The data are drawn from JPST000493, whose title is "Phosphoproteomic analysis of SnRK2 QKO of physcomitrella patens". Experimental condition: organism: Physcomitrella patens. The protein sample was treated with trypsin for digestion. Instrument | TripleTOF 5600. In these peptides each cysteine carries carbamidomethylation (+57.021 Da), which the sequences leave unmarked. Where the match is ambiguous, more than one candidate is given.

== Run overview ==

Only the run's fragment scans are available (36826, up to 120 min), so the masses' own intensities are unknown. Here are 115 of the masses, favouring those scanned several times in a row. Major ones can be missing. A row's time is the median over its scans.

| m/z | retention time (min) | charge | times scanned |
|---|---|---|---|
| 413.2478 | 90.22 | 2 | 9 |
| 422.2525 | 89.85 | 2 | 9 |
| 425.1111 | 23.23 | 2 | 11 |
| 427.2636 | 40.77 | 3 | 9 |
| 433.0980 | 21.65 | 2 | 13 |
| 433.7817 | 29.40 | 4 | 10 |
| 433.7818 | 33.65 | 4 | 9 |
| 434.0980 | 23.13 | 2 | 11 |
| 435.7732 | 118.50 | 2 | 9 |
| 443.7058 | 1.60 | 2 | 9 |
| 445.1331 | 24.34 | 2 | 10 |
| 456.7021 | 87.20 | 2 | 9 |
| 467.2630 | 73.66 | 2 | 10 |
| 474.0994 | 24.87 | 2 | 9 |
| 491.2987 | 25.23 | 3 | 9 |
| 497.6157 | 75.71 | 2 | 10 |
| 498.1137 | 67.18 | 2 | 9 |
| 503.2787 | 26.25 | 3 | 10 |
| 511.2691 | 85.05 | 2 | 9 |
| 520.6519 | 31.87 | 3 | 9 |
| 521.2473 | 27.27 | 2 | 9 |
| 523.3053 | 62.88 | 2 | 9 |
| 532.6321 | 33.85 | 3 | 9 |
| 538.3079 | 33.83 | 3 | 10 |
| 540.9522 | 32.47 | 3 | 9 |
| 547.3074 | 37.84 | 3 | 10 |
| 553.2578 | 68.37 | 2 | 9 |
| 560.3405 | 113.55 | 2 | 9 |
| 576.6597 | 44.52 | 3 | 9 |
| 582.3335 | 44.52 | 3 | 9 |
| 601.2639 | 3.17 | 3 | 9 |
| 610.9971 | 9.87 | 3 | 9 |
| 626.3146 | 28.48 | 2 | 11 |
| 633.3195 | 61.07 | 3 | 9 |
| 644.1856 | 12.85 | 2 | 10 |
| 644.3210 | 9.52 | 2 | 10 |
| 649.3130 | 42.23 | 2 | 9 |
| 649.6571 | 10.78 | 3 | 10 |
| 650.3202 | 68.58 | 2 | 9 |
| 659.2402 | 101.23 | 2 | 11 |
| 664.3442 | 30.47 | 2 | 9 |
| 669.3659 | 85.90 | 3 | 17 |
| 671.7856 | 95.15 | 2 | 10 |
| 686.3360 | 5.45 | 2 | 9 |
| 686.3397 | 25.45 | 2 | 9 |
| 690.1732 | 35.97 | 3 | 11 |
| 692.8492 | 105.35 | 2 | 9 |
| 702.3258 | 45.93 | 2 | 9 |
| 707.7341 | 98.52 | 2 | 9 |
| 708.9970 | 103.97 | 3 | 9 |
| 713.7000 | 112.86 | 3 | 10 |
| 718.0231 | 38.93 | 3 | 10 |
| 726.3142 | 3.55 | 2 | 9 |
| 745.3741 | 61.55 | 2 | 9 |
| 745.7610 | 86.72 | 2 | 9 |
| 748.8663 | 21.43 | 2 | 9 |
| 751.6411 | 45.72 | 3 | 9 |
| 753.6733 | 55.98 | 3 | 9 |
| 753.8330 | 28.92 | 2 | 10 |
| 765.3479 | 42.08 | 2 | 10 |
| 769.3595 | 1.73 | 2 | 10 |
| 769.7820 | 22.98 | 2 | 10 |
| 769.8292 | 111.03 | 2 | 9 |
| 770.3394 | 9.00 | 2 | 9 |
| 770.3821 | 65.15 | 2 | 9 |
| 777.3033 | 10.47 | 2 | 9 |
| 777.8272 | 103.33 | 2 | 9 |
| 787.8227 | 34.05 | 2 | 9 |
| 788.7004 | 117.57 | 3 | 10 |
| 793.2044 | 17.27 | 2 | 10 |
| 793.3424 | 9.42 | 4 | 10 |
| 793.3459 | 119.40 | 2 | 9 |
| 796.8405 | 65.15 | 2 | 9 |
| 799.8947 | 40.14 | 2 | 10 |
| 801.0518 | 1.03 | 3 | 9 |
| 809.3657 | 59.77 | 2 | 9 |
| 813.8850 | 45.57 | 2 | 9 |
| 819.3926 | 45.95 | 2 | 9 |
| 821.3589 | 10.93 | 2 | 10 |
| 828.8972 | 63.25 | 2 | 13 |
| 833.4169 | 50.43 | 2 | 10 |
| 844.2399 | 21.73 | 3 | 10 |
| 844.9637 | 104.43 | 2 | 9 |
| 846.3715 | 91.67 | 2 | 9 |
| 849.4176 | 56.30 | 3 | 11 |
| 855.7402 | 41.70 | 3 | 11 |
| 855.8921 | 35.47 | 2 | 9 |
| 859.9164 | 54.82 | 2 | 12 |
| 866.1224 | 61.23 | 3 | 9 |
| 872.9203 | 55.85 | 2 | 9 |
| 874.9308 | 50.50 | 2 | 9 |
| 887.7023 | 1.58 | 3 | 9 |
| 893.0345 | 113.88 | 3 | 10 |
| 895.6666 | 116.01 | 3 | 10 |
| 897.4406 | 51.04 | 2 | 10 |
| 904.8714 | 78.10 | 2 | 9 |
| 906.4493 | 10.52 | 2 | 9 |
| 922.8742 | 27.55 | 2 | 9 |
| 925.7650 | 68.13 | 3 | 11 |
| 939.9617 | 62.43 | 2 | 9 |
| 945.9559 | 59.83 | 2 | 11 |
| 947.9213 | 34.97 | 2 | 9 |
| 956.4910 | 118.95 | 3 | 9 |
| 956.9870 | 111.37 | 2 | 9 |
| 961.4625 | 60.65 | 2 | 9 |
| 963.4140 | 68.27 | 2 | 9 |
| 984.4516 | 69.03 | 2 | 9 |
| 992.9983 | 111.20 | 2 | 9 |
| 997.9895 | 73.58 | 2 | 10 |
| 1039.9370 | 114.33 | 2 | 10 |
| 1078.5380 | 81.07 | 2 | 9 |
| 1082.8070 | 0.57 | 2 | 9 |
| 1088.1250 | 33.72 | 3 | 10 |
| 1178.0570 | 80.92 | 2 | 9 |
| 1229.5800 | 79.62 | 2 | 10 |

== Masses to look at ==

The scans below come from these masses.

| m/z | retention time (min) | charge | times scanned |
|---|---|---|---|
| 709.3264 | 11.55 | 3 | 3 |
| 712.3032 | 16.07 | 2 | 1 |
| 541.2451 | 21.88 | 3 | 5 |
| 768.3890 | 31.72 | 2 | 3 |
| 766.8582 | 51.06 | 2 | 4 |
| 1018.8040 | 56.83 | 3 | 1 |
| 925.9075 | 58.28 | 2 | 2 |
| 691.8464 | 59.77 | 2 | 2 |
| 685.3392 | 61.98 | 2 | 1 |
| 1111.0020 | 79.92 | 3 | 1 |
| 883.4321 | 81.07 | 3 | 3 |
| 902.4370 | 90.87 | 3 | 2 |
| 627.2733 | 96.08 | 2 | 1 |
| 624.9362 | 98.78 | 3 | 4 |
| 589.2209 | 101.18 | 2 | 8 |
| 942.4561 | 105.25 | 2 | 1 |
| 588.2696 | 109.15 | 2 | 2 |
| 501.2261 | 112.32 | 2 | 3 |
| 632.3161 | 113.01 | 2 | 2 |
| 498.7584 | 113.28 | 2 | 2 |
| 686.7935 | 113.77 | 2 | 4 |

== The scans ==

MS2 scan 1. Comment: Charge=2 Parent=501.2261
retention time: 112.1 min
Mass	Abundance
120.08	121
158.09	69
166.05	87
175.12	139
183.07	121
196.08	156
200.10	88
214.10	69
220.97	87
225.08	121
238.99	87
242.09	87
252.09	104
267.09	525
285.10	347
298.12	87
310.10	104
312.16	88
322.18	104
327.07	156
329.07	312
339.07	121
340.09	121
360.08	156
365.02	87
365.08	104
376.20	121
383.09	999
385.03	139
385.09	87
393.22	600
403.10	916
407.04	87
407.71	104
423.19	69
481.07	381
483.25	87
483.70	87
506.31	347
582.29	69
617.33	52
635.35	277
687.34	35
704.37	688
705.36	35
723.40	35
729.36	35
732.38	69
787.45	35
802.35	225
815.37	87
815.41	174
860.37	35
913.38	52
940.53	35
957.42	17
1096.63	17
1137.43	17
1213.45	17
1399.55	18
Peptide call: AQS[Phospho]EIAFR, probability 99%
Ions assigned:
704.37 y6-98
393.22 y3
506.31 y4
635.35 y5
802.35 y6
175.12 y1
120.08 imm(F)
183.07 b2-17
376.20 y3-17
322.18 y2
200.10 b2
158.09 y1-17
582.29 b6-98
617.33 y5-18
913.38 y7-17
729.36 b7-98

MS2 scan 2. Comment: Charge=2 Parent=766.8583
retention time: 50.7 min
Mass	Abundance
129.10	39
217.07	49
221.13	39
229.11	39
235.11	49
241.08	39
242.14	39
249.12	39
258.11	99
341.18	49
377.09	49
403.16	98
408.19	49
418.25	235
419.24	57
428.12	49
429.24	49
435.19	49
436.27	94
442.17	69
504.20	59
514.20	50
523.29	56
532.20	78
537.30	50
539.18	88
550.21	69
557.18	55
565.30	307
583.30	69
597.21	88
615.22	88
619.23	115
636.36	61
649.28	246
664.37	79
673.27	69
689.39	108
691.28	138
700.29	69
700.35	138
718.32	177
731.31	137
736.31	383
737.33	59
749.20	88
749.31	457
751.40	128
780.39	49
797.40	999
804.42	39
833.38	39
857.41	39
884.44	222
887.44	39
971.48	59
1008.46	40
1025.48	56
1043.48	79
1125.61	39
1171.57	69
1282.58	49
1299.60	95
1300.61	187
Peptide call: FTDADVSPPLQEVD, probability 99%
Ions assigned:
797.40 y7
736.31 b7
565.30 int(PPLQE)
649.28 b6
884.44 y8
1300.61 b12
700.35 y6
664.37 int(PPLQEV)
532.20 b5-18
550.21 b5
1171.57 b11
1025.48 b10-18
435.19 b4
780.39 y7-17
1282.58 b12-18
221.13 a2
249.12 b2

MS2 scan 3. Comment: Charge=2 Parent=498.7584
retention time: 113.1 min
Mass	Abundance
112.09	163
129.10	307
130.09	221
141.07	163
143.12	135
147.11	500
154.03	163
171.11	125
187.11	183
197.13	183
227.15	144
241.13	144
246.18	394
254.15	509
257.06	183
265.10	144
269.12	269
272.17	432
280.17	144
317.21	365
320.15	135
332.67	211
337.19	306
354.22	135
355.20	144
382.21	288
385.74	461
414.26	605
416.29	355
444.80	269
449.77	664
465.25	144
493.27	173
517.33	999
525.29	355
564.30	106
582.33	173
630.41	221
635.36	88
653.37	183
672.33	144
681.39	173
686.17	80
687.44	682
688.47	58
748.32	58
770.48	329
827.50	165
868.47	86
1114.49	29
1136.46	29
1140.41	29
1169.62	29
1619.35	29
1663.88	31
Peptide call: AGT[Phospho]GLTVAVK, probability 99%
Ions assigned:
517.33 y5
687.44 y7
449.77 prec-98^2
414.26 y9-98^2
147.11 y1
385.74 y8-98^2
246.18 y2
317.21 y3
416.29 y4
770.48 y8-98
129.10 y1-18
382.21 b5-98
269.12 b4-98
130.09 y1-17
630.41 y6
653.37 b8-98
582.33 b7-98
827.50 y9-98
171.11 int(GL)
868.47 y8

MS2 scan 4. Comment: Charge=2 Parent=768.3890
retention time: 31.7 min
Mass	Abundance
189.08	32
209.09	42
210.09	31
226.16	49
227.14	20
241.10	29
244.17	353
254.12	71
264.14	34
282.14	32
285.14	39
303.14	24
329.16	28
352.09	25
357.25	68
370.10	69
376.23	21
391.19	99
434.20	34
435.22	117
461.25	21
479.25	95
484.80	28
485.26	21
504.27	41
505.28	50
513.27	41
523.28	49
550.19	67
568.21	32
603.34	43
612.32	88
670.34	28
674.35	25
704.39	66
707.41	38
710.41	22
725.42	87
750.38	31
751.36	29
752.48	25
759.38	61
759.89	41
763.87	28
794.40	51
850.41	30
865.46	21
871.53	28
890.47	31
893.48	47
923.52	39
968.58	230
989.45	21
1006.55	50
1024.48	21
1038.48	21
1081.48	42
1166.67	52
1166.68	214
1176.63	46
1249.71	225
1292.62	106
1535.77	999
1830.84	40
Peptide call: STT[Phospho]PTPTGSGLVIPK, probability 90%
Ions assigned:
1535.77 prec
244.17 y2
968.58 y10
1249.71 y13-98
1166.68 y12
1292.62 b13
370.10 b3
357.25 y3
550.19 b5-18
759.38 prec-18^2
226.16 y2-18
759.89 prec-17^2
189.08 b2
568.21 b5
484.80 y10^2
871.53 y9
352.09 b3-18
674.35 y13^2
752.48 y8-18
227.14 y2-17

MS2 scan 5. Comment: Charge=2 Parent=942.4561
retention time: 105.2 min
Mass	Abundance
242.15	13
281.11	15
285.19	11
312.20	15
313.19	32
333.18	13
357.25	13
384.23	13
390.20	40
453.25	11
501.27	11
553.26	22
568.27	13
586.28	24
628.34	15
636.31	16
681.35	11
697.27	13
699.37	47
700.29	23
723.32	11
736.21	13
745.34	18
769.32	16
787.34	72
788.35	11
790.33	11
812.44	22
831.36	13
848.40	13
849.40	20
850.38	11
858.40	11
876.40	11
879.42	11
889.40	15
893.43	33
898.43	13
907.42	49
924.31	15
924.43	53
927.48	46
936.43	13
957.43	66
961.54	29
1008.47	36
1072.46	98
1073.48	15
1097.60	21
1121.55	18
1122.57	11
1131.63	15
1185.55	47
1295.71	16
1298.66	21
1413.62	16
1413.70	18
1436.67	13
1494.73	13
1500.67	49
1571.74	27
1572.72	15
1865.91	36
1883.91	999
Peptide call: LAGAASDLLDGLSM[Oxidation]YGGEK, probability 99%
Ions assigned:
1072.46 y10
787.34 y7
957.43 y9
1500.67 y14
1185.55 y11
699.37 b8
927.48 b10
390.20 y4
893.43 y9-64
313.19 b4
1571.74 y15
586.28 b7
700.29 y6
553.26 y5
812.44 b9
1097.60 b12
1121.55 y11-64
769.32 y7-18
242.15 b3
384.23 b5
568.27 b7-18
1494.73 b15
333.18 y3
850.38 y17^2
453.25 b6-18
681.35 b8-18
723.32 y7-64

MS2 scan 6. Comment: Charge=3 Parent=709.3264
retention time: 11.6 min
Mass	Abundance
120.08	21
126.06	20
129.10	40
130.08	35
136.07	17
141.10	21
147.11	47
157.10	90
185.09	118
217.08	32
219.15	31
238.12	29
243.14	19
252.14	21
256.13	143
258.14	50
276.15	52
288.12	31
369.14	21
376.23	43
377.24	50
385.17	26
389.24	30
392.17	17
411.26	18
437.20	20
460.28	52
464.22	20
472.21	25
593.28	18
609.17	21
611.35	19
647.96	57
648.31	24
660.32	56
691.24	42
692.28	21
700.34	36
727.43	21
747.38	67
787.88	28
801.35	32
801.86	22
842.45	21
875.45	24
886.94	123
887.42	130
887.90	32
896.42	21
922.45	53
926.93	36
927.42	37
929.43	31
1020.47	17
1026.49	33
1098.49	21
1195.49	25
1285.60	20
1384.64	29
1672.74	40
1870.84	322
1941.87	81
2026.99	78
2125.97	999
Peptide call: SPAPTADSTERS[Phospho]VASEALEK, probability 45%; alternatively SPAPTADS[Phospho]TERSVASEALEK, probability 40%; alternatively SPAPTADST[Phospho]ERSVASEALEK, probability 10%
Ions assigned for the first candidate:
1870.84 y17
256.13 b3
886.94 y17-98^2
185.09 b2
157.10 a2
1941.87 y18
747.38 y7
647.96 y18^3
922.45 y18-98^2
276.15 y2
460.28 y4
258.14 y2-18
147.11 y1
1672.74 y15
927.42 y17-17^2
926.93 y17-18^2
700.34 y12^2
130.08 y1-17
801.35 y14^2
288.12 int(TAD)
389.24 y3
238.12 b3-18
787.88 y15-98^2
385.17 int(PTAD)

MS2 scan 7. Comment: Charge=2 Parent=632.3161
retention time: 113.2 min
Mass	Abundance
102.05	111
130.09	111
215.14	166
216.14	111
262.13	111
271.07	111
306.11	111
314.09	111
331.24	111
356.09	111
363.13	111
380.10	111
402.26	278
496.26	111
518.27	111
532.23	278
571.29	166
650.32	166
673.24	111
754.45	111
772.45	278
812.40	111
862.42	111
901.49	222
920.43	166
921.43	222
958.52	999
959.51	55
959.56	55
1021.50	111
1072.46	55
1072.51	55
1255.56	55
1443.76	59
Peptide call: SAM[Oxidation]GEEQIAALK, probability 80%
Ions assigned:
958.52 y9
772.45 y7
402.26 y4
901.49 y8
102.05 imm(E)
130.09 y1-17
306.11 b3
331.24 y3
363.13 b4
754.45 y7-18

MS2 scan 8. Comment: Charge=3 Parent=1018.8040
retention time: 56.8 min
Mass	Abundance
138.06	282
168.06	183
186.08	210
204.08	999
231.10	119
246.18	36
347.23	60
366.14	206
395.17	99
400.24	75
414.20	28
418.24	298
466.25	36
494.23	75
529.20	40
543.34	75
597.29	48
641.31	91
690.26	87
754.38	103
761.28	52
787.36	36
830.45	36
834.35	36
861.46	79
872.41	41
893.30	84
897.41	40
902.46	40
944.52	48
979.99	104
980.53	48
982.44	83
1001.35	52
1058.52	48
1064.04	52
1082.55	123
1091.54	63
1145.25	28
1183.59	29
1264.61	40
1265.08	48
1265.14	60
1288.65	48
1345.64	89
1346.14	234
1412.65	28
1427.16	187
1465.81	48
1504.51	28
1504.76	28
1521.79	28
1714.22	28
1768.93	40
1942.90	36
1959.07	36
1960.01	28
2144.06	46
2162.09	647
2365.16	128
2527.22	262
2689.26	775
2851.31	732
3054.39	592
Peptide call: DAAHVFLFNN[Glycan:HexNAc3Hex3]GTEPVTVK, probability 90%
Ions assigned:
204.08 HexNAc oxonium
2689.26 Y4
2851.31 Y5
2162.09 Y1
3054.39 prec
138.06 HexNAc fragment oxonium
2527.22 Y3
186.08 HexNAc-H2O oxonium
366.14 HexHexNAc oxonium
168.06 HexNAc-2H2O oxonium
2365.16 Y2
231.10 int(TE)
979.99 Y0^2
754.38 b7
395.17 b4
641.31 b6
494.23 b5
543.34 y5
347.23 y3
944.52 y9
246.18 y2
830.45 y8

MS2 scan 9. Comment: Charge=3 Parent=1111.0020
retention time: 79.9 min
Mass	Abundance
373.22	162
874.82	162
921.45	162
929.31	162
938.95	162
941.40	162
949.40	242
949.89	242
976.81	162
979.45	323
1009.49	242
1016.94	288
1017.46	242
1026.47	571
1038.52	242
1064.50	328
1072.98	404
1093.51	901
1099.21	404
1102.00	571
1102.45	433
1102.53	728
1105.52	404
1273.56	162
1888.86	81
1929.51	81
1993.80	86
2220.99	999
Peptide call: no peptide assigned

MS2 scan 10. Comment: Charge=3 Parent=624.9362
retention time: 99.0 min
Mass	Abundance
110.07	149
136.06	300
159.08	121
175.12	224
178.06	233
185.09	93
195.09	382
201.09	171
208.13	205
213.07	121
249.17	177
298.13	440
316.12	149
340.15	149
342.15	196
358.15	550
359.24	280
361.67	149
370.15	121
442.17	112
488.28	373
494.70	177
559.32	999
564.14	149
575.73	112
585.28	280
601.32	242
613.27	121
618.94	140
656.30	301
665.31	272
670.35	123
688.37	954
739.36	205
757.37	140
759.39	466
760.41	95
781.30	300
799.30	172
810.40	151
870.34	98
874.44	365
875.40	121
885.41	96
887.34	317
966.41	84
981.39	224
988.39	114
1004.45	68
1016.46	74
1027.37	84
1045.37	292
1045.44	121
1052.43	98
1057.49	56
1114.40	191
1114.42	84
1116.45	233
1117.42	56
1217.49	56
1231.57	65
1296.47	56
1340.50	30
Peptide call: KGSS[Phospho]NSGTAEDAEAEAIR, probability 35%; alternatively KGSSNS[Phospho]GTAEDAEAEAIR, probability 30%; alternatively KGS[Phospho]SNSGTAEDAEAEAIR, probability 30%
Ions assigned for the first candidate:
559.32 y5
688.37 y6
759.39 y7
488.28 y4
874.44 y8
781.30 b8-18
359.24 y3
175.12 y1
1114.40 b11
799.30 b8
316.12 int(AED)
618.94 prec-18^3
670.35 y6-18
870.34 b9
1057.49 y10-17
1296.47 b13-18

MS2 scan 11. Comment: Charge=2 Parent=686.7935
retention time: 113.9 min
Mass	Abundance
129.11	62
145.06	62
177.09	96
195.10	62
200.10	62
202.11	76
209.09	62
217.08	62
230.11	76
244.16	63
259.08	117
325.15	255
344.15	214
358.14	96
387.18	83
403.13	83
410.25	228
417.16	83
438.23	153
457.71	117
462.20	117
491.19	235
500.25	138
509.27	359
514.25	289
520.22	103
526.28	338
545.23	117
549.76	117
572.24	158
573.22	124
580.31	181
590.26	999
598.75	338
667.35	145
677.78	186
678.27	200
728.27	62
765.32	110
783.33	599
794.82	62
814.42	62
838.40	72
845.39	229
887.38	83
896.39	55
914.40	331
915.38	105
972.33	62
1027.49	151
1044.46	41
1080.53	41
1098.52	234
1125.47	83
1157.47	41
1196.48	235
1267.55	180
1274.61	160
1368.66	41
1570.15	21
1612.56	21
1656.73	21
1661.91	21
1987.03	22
Peptide call: SGAQM[Oxidation]VPSAS[Phospho]IAAS, probability 90%; alternatively SGAQM[Oxidation]VPS[Phospho]ASIAAS, probability 10%
Ions assigned for the first candidate:
590.26 b6
783.33 y8
914.40 b10-98
491.19 b5
1196.48 b12
1098.52 b12-98
845.39 b9
344.15 b4
678.27 prec-17^2
677.78 prec-18^2
1267.55 b13
572.24 b6-18
1027.49 b11-98
765.32 y8-18
1125.47 b11
230.11 y3-18
145.06 b2
200.10 int(AQ)

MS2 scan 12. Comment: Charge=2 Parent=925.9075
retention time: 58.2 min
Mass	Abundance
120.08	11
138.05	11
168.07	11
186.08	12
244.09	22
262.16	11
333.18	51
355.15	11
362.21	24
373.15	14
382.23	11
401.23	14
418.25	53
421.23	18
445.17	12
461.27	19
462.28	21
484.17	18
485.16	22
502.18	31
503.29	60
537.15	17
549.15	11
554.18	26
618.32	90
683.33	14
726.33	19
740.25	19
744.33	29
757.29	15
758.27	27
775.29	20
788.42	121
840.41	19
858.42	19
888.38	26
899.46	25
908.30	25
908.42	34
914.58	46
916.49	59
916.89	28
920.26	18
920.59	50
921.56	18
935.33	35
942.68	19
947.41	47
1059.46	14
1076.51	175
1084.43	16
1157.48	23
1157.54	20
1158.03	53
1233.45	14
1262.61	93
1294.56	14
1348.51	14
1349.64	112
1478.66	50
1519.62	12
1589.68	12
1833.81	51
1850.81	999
Peptide call: GSNNESWCQGLDGLASR, probability 99%
Ions assigned:
1850.81 prec
1076.51 y10
788.42 y8
1349.64 y12
1262.61 y11
618.32 y6
503.29 y5
916.49 y9
333.18 y3
1478.66 y13
935.33 b8
502.18 b5
916.89 prec-18^2
758.27 b7-17
888.38 y16-18^2
899.46 y9-17
485.16 b5-17
775.29 b7
757.29 b7-18
373.15 b4
1348.51 b12
1589.68 b15
445.17 int(SNNE)

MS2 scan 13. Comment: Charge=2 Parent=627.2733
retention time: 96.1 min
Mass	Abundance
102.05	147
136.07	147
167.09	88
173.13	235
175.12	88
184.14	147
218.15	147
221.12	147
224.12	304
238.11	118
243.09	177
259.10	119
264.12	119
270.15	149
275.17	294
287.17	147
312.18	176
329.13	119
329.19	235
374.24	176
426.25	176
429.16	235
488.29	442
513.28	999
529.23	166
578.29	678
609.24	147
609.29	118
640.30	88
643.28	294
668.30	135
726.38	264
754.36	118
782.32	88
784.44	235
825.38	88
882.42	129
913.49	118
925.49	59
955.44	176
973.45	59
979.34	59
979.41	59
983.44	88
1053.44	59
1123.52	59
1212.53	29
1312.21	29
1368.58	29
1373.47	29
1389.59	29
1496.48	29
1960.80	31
Peptide call: [Acetyl]-AEEGAS[Phospho]VNVGAK, probability 99%
Ions assigned:
578.29 prec-98^2
488.29 y5
275.17 y3
784.44 y9-98
429.16 b4
374.24 y4
102.05 imm(E)
218.15 y2
668.30 b7-98
882.42 y9
754.36 y7
913.49 y10-98
782.32 b8-98
825.38 y8

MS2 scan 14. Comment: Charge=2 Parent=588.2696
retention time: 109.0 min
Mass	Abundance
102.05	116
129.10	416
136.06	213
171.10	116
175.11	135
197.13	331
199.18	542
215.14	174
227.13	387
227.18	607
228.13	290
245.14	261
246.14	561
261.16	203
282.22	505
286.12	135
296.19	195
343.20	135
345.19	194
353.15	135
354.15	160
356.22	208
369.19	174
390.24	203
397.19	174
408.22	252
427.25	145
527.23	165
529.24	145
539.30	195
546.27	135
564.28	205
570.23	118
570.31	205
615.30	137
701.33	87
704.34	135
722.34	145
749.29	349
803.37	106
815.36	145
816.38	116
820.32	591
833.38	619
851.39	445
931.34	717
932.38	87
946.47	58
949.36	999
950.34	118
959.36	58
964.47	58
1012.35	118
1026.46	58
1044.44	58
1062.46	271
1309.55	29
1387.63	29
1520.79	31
Peptide call: ILEASS[Phospho]SFKGG, probability 50%; alternatively ILEASSS[Phospho]FKGG, probability 40%; alternatively ILEAS[Phospho]SSFKGG, probability 5%
Ions assigned for the first candidate:
949.36 y9
931.34 y9-18
227.18 b2
820.32 y8
199.18 a2
851.39 y9-98
749.29 y7
1062.46 y10
408.22 y4
356.22 b3
564.28 y6-98
261.16 y3
427.25 b4
722.34 y8-98
102.05 imm(E)
964.47 y10-98
1026.46 b9-17
1044.44 y10-18

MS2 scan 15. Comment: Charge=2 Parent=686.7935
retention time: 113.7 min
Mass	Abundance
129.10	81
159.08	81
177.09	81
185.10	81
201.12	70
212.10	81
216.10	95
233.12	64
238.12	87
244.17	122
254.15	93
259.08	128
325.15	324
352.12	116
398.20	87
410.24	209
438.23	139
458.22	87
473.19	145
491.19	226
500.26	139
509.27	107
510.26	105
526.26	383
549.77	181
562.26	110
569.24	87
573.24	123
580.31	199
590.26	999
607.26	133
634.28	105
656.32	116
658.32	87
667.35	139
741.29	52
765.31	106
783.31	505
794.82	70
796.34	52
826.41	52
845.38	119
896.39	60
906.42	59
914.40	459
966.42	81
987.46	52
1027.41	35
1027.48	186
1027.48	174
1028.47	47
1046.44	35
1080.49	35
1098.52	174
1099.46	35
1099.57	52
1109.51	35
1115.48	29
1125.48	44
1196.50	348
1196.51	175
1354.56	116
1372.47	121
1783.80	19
The same precursor as scan 11 and at about the same time. Recurring here: that scan's b5, b6, b9 and b12.
Peptide call: SGAQM[Oxidation]VPSAS[Phospho]IAAS, probability 95%; alternatively SGAQM[Oxidation]VPS[Phospho]ASIAAS, probability 5%
Ions assigned for the first candidate:
590.26 b6
914.40 b10-98
526.26 b6-64
1196.50 b12
491.19 b5
1027.48 b11-98
1098.52 b12-98
473.19 b5-18
573.24 b6-17
845.38 b9
216.10 b3
177.09 y2
159.08 y2-18

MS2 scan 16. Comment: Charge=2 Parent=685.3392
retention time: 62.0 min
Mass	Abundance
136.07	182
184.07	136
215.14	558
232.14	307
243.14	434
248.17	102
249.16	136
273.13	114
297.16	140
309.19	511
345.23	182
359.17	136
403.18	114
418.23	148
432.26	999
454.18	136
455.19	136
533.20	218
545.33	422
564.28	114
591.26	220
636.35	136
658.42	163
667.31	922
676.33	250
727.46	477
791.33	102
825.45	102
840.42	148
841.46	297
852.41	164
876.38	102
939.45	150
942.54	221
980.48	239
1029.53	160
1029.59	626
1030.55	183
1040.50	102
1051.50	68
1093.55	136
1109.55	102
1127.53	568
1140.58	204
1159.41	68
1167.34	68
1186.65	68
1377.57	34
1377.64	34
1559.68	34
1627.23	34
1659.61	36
Peptide call: LESTNS[Phospho]LLSIGR, probability 85%; alternatively LEST[Phospho]NSLLSIGR, probability 15%
Ions assigned for the first candidate:
432.26 y4
1029.59 y10-98
1127.53 y10
215.14 a2
243.14 b2
545.33 y5
232.14 y2
676.33 prec-18^2
942.54 y9-98
345.23 y3
658.42 y6
939.45 y8
636.35 prec-98^2
564.28 y10^2
1040.50 y9
1109.55 y10-18

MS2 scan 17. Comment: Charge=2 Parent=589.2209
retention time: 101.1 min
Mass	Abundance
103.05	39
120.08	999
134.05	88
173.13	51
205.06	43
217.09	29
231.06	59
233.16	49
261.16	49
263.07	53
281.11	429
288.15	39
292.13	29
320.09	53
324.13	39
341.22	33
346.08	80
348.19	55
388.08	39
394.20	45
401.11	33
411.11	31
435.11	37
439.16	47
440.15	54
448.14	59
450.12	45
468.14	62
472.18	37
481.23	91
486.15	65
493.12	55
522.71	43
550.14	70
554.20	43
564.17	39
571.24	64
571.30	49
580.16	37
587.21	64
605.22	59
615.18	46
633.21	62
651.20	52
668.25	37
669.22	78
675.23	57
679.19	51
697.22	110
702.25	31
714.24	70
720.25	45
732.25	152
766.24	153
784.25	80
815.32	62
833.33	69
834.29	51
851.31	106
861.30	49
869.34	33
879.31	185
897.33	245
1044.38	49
Peptide call: DDDM[Oxidation]GFSLFD, probability 99%
Ions assigned:
120.08 imm(F)
281.11 y2
897.33 b8
879.31 b8-18
766.24 b7-18
697.22 b6
481.23 y4
134.05 y1
784.25 b7
346.08 b3
669.22 a6
550.14 b5
833.33 b8-64
633.21 b6-64
231.06 b2
493.12 b4
348.19 int(FSL)
263.07 int(DM[Oxidation])
679.19 b6-18
261.16 int(LF)
1044.38 b9
233.16 int(LF-28)
439.16 int(M[Oxidation]GFS)
720.25 b7-64
394.20 y3
205.06 int(M[Oxidation]G)
435.11 int(DDM[Oxidation]G)
869.34 a8
292.13 int(GFS)

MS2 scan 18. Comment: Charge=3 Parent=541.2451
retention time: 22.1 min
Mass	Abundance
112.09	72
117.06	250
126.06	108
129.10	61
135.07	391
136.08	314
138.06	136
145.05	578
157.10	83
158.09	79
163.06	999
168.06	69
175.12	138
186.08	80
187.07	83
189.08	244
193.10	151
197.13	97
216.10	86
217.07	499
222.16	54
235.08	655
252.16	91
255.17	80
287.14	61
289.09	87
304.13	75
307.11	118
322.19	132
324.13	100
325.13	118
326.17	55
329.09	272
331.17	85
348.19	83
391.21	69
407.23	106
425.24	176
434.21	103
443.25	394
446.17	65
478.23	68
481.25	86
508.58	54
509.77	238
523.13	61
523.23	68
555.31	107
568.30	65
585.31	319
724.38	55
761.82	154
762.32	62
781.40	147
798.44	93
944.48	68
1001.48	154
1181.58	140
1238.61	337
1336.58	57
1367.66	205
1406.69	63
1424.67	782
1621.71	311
Peptide call: unknown

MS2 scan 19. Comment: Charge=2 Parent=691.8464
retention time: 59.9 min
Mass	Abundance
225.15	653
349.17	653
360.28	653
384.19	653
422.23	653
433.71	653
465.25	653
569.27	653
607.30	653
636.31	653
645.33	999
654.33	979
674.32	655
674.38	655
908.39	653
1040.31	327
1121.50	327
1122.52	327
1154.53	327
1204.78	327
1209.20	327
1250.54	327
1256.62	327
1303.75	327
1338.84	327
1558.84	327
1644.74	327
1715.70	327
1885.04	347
Peptide call: AYSIATTNDNRR at M+1, probability 55%
Ions assigned:
674.32 y5
607.30 b6

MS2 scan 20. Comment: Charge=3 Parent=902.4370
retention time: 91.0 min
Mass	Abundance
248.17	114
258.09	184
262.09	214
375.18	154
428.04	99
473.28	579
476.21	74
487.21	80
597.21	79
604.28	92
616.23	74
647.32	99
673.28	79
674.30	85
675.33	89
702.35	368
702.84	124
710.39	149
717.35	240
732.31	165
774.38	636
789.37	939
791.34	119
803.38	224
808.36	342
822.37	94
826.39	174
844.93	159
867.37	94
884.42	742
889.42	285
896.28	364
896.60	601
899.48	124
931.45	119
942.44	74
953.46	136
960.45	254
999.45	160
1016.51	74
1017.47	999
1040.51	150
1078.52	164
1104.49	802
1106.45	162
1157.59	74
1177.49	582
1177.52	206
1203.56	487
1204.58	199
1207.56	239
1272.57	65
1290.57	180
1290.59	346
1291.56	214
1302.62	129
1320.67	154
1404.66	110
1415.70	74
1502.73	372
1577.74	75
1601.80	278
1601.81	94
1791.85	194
Peptide call: NM[Oxidation]ITGAAQMDGAILVVSGADGPM[Oxidation]PQTK, probability 99%
Ions assigned:
1017.47 y10
1104.49 y11
774.38 y7
1177.49 b12
473.28 y4
1203.56 y12
1502.73 b15
1290.59 b13
889.42 y8
1601.80 b16
960.45 y9
717.35 y6
803.38 b8
262.09 b2
1078.52 y22-17^2
1106.45 b11
999.45 y10-18
1302.62 y13
604.28 b6
476.21 b4
942.44 y9-18
1415.70 y14
1272.57 b13-18

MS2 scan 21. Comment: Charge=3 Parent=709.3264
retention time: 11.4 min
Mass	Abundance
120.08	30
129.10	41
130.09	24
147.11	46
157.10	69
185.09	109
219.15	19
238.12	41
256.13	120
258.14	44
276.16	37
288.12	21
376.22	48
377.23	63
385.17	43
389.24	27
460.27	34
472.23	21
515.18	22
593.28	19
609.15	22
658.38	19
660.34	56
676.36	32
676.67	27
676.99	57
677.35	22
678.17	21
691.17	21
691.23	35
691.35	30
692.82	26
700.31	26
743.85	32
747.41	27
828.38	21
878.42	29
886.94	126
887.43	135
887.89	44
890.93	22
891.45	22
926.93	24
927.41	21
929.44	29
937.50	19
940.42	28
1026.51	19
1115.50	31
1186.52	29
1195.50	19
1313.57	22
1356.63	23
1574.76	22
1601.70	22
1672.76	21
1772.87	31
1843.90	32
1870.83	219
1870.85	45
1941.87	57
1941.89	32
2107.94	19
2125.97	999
Peptide call: SPAPTADS[Phospho]TERSVASEALEK, probability 75%; alternatively SPAPTADSTERS[Phospho]VASEALEK, probability 20%
Ions assigned for the first candidate:
2125.97 prec
886.94 y17-98^2
256.13 b3
185.09 b2
157.10 a2
660.34 y12^2
147.11 y1
1870.85 y17
258.14 y2-18
238.12 b3-18
276.16 y2
676.36 y6
743.85 y13^2
1843.90 y18-98
1941.89 y18
1772.87 y17-98
389.24 y3
676.67 prec-98^3
130.09 y1-17
926.93 y17-18^2
1601.70 y14
1574.76 y15-98
1672.76 y15
927.41 y17-17^2

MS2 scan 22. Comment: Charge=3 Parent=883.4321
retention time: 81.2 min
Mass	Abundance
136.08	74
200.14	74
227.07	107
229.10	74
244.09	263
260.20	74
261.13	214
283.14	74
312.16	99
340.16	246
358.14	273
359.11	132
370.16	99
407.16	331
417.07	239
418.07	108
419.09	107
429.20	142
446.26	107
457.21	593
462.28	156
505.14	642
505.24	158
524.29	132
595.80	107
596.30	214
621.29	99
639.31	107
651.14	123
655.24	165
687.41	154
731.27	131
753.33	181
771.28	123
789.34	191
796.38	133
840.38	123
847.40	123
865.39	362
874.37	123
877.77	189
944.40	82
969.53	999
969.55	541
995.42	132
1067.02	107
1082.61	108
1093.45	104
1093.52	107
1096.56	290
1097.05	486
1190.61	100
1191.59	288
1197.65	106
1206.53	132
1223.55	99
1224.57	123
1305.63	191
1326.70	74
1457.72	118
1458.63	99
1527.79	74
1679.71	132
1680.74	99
Peptide call: DQNVPQNPEVSNEDLPGQLQDLAK, probability 90%
Ions assigned:
969.53 y9
457.21 b4
1096.56 y20^2
358.14 b3
244.09 b2
340.16 int(PQN)
877.77 prec-17^3
687.41 y6
1082.61 y10
639.31 int(PGQLQD)
227.07 b2-17
446.26 y4
1197.65 y11
200.14 y2-18
283.14 int(PGQ)
1326.70 y12
1527.79 y14

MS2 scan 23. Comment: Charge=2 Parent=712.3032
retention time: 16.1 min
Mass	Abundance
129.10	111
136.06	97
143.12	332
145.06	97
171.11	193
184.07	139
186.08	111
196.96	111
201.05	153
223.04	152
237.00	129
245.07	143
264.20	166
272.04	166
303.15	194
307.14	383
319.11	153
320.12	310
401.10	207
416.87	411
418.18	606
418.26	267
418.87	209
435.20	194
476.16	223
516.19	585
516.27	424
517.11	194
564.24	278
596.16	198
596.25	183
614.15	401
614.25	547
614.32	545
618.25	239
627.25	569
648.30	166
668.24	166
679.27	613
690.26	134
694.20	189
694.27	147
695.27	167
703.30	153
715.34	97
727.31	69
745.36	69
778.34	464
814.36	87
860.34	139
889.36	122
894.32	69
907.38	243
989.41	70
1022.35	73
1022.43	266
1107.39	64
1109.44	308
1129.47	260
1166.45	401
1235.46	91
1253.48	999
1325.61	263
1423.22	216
Peptide call: AVSGSDEVDEQCK, probability 99%
Ions assigned:
1253.48 y11
679.27 y5
418.18 y3-17
627.25 y11^2
778.34 y6
1166.45 y10
307.14 y2
143.12 a2
1109.44 y9
564.24 y4
1022.43 y8
907.38 y7
618.25 y11-18^2
435.20 y3
171.11 b2
703.30 prec-18^2
889.36 y7-18
129.10 y1-18
1235.46 y11-18
989.41 b10
727.31 b8-18

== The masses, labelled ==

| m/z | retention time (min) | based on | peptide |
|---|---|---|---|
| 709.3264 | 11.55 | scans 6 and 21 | SPAPTADS[Phospho]TERSVASEALEK (site uncertain) |
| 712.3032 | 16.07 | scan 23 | AVSGSDEVDEQCK |
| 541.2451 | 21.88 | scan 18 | unassigned |
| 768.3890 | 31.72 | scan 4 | STT[Phospho]PTPTGSGLVIPK |
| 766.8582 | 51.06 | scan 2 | FTDADVSPPLQEVD |
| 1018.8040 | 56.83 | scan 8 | DAAHVFLFNN[Glycan:HexNAc3Hex3]GTEPVTVK |
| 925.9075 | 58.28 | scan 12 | GSNNESWCQGLDGLASR |
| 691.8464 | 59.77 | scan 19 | AYSIATTNDNRR at M+1 (uncertain) |
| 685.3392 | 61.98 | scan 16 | LESTNS[Phospho]LLSIGR (site uncertain) |
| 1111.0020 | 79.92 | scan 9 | unassigned |
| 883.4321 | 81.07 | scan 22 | DQNVPQNPEVSNEDLPGQLQDLAK |
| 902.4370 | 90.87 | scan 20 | NM[Oxidation]ITGAAQMDGAILVVSGADGPM[Oxidation]PQTK |
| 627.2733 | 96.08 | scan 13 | [Acetyl]-AEEGAS[Phospho]VNVGAK |
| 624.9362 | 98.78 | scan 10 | KGSS[Phospho]NSGTAEDAEAEAIR (site uncertain) |
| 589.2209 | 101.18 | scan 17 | DDDM[Oxidation]GFSLFD |
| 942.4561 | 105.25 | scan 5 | LAGAASDLLDGLSM[Oxidation]YGGEK |
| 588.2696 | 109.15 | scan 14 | ILEASS[Phospho]SFKGG (site uncertain) |
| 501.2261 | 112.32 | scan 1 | AQS[Phospho]EIAFR |
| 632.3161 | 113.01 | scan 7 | SAM[Oxidation]GEEQIAALK (uncertain) |
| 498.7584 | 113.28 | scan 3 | AGT[Phospho]GLTVAVK |
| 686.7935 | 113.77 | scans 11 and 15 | SGAQM[Oxidation]VPSAS[Phospho]IAAS (site uncertain) |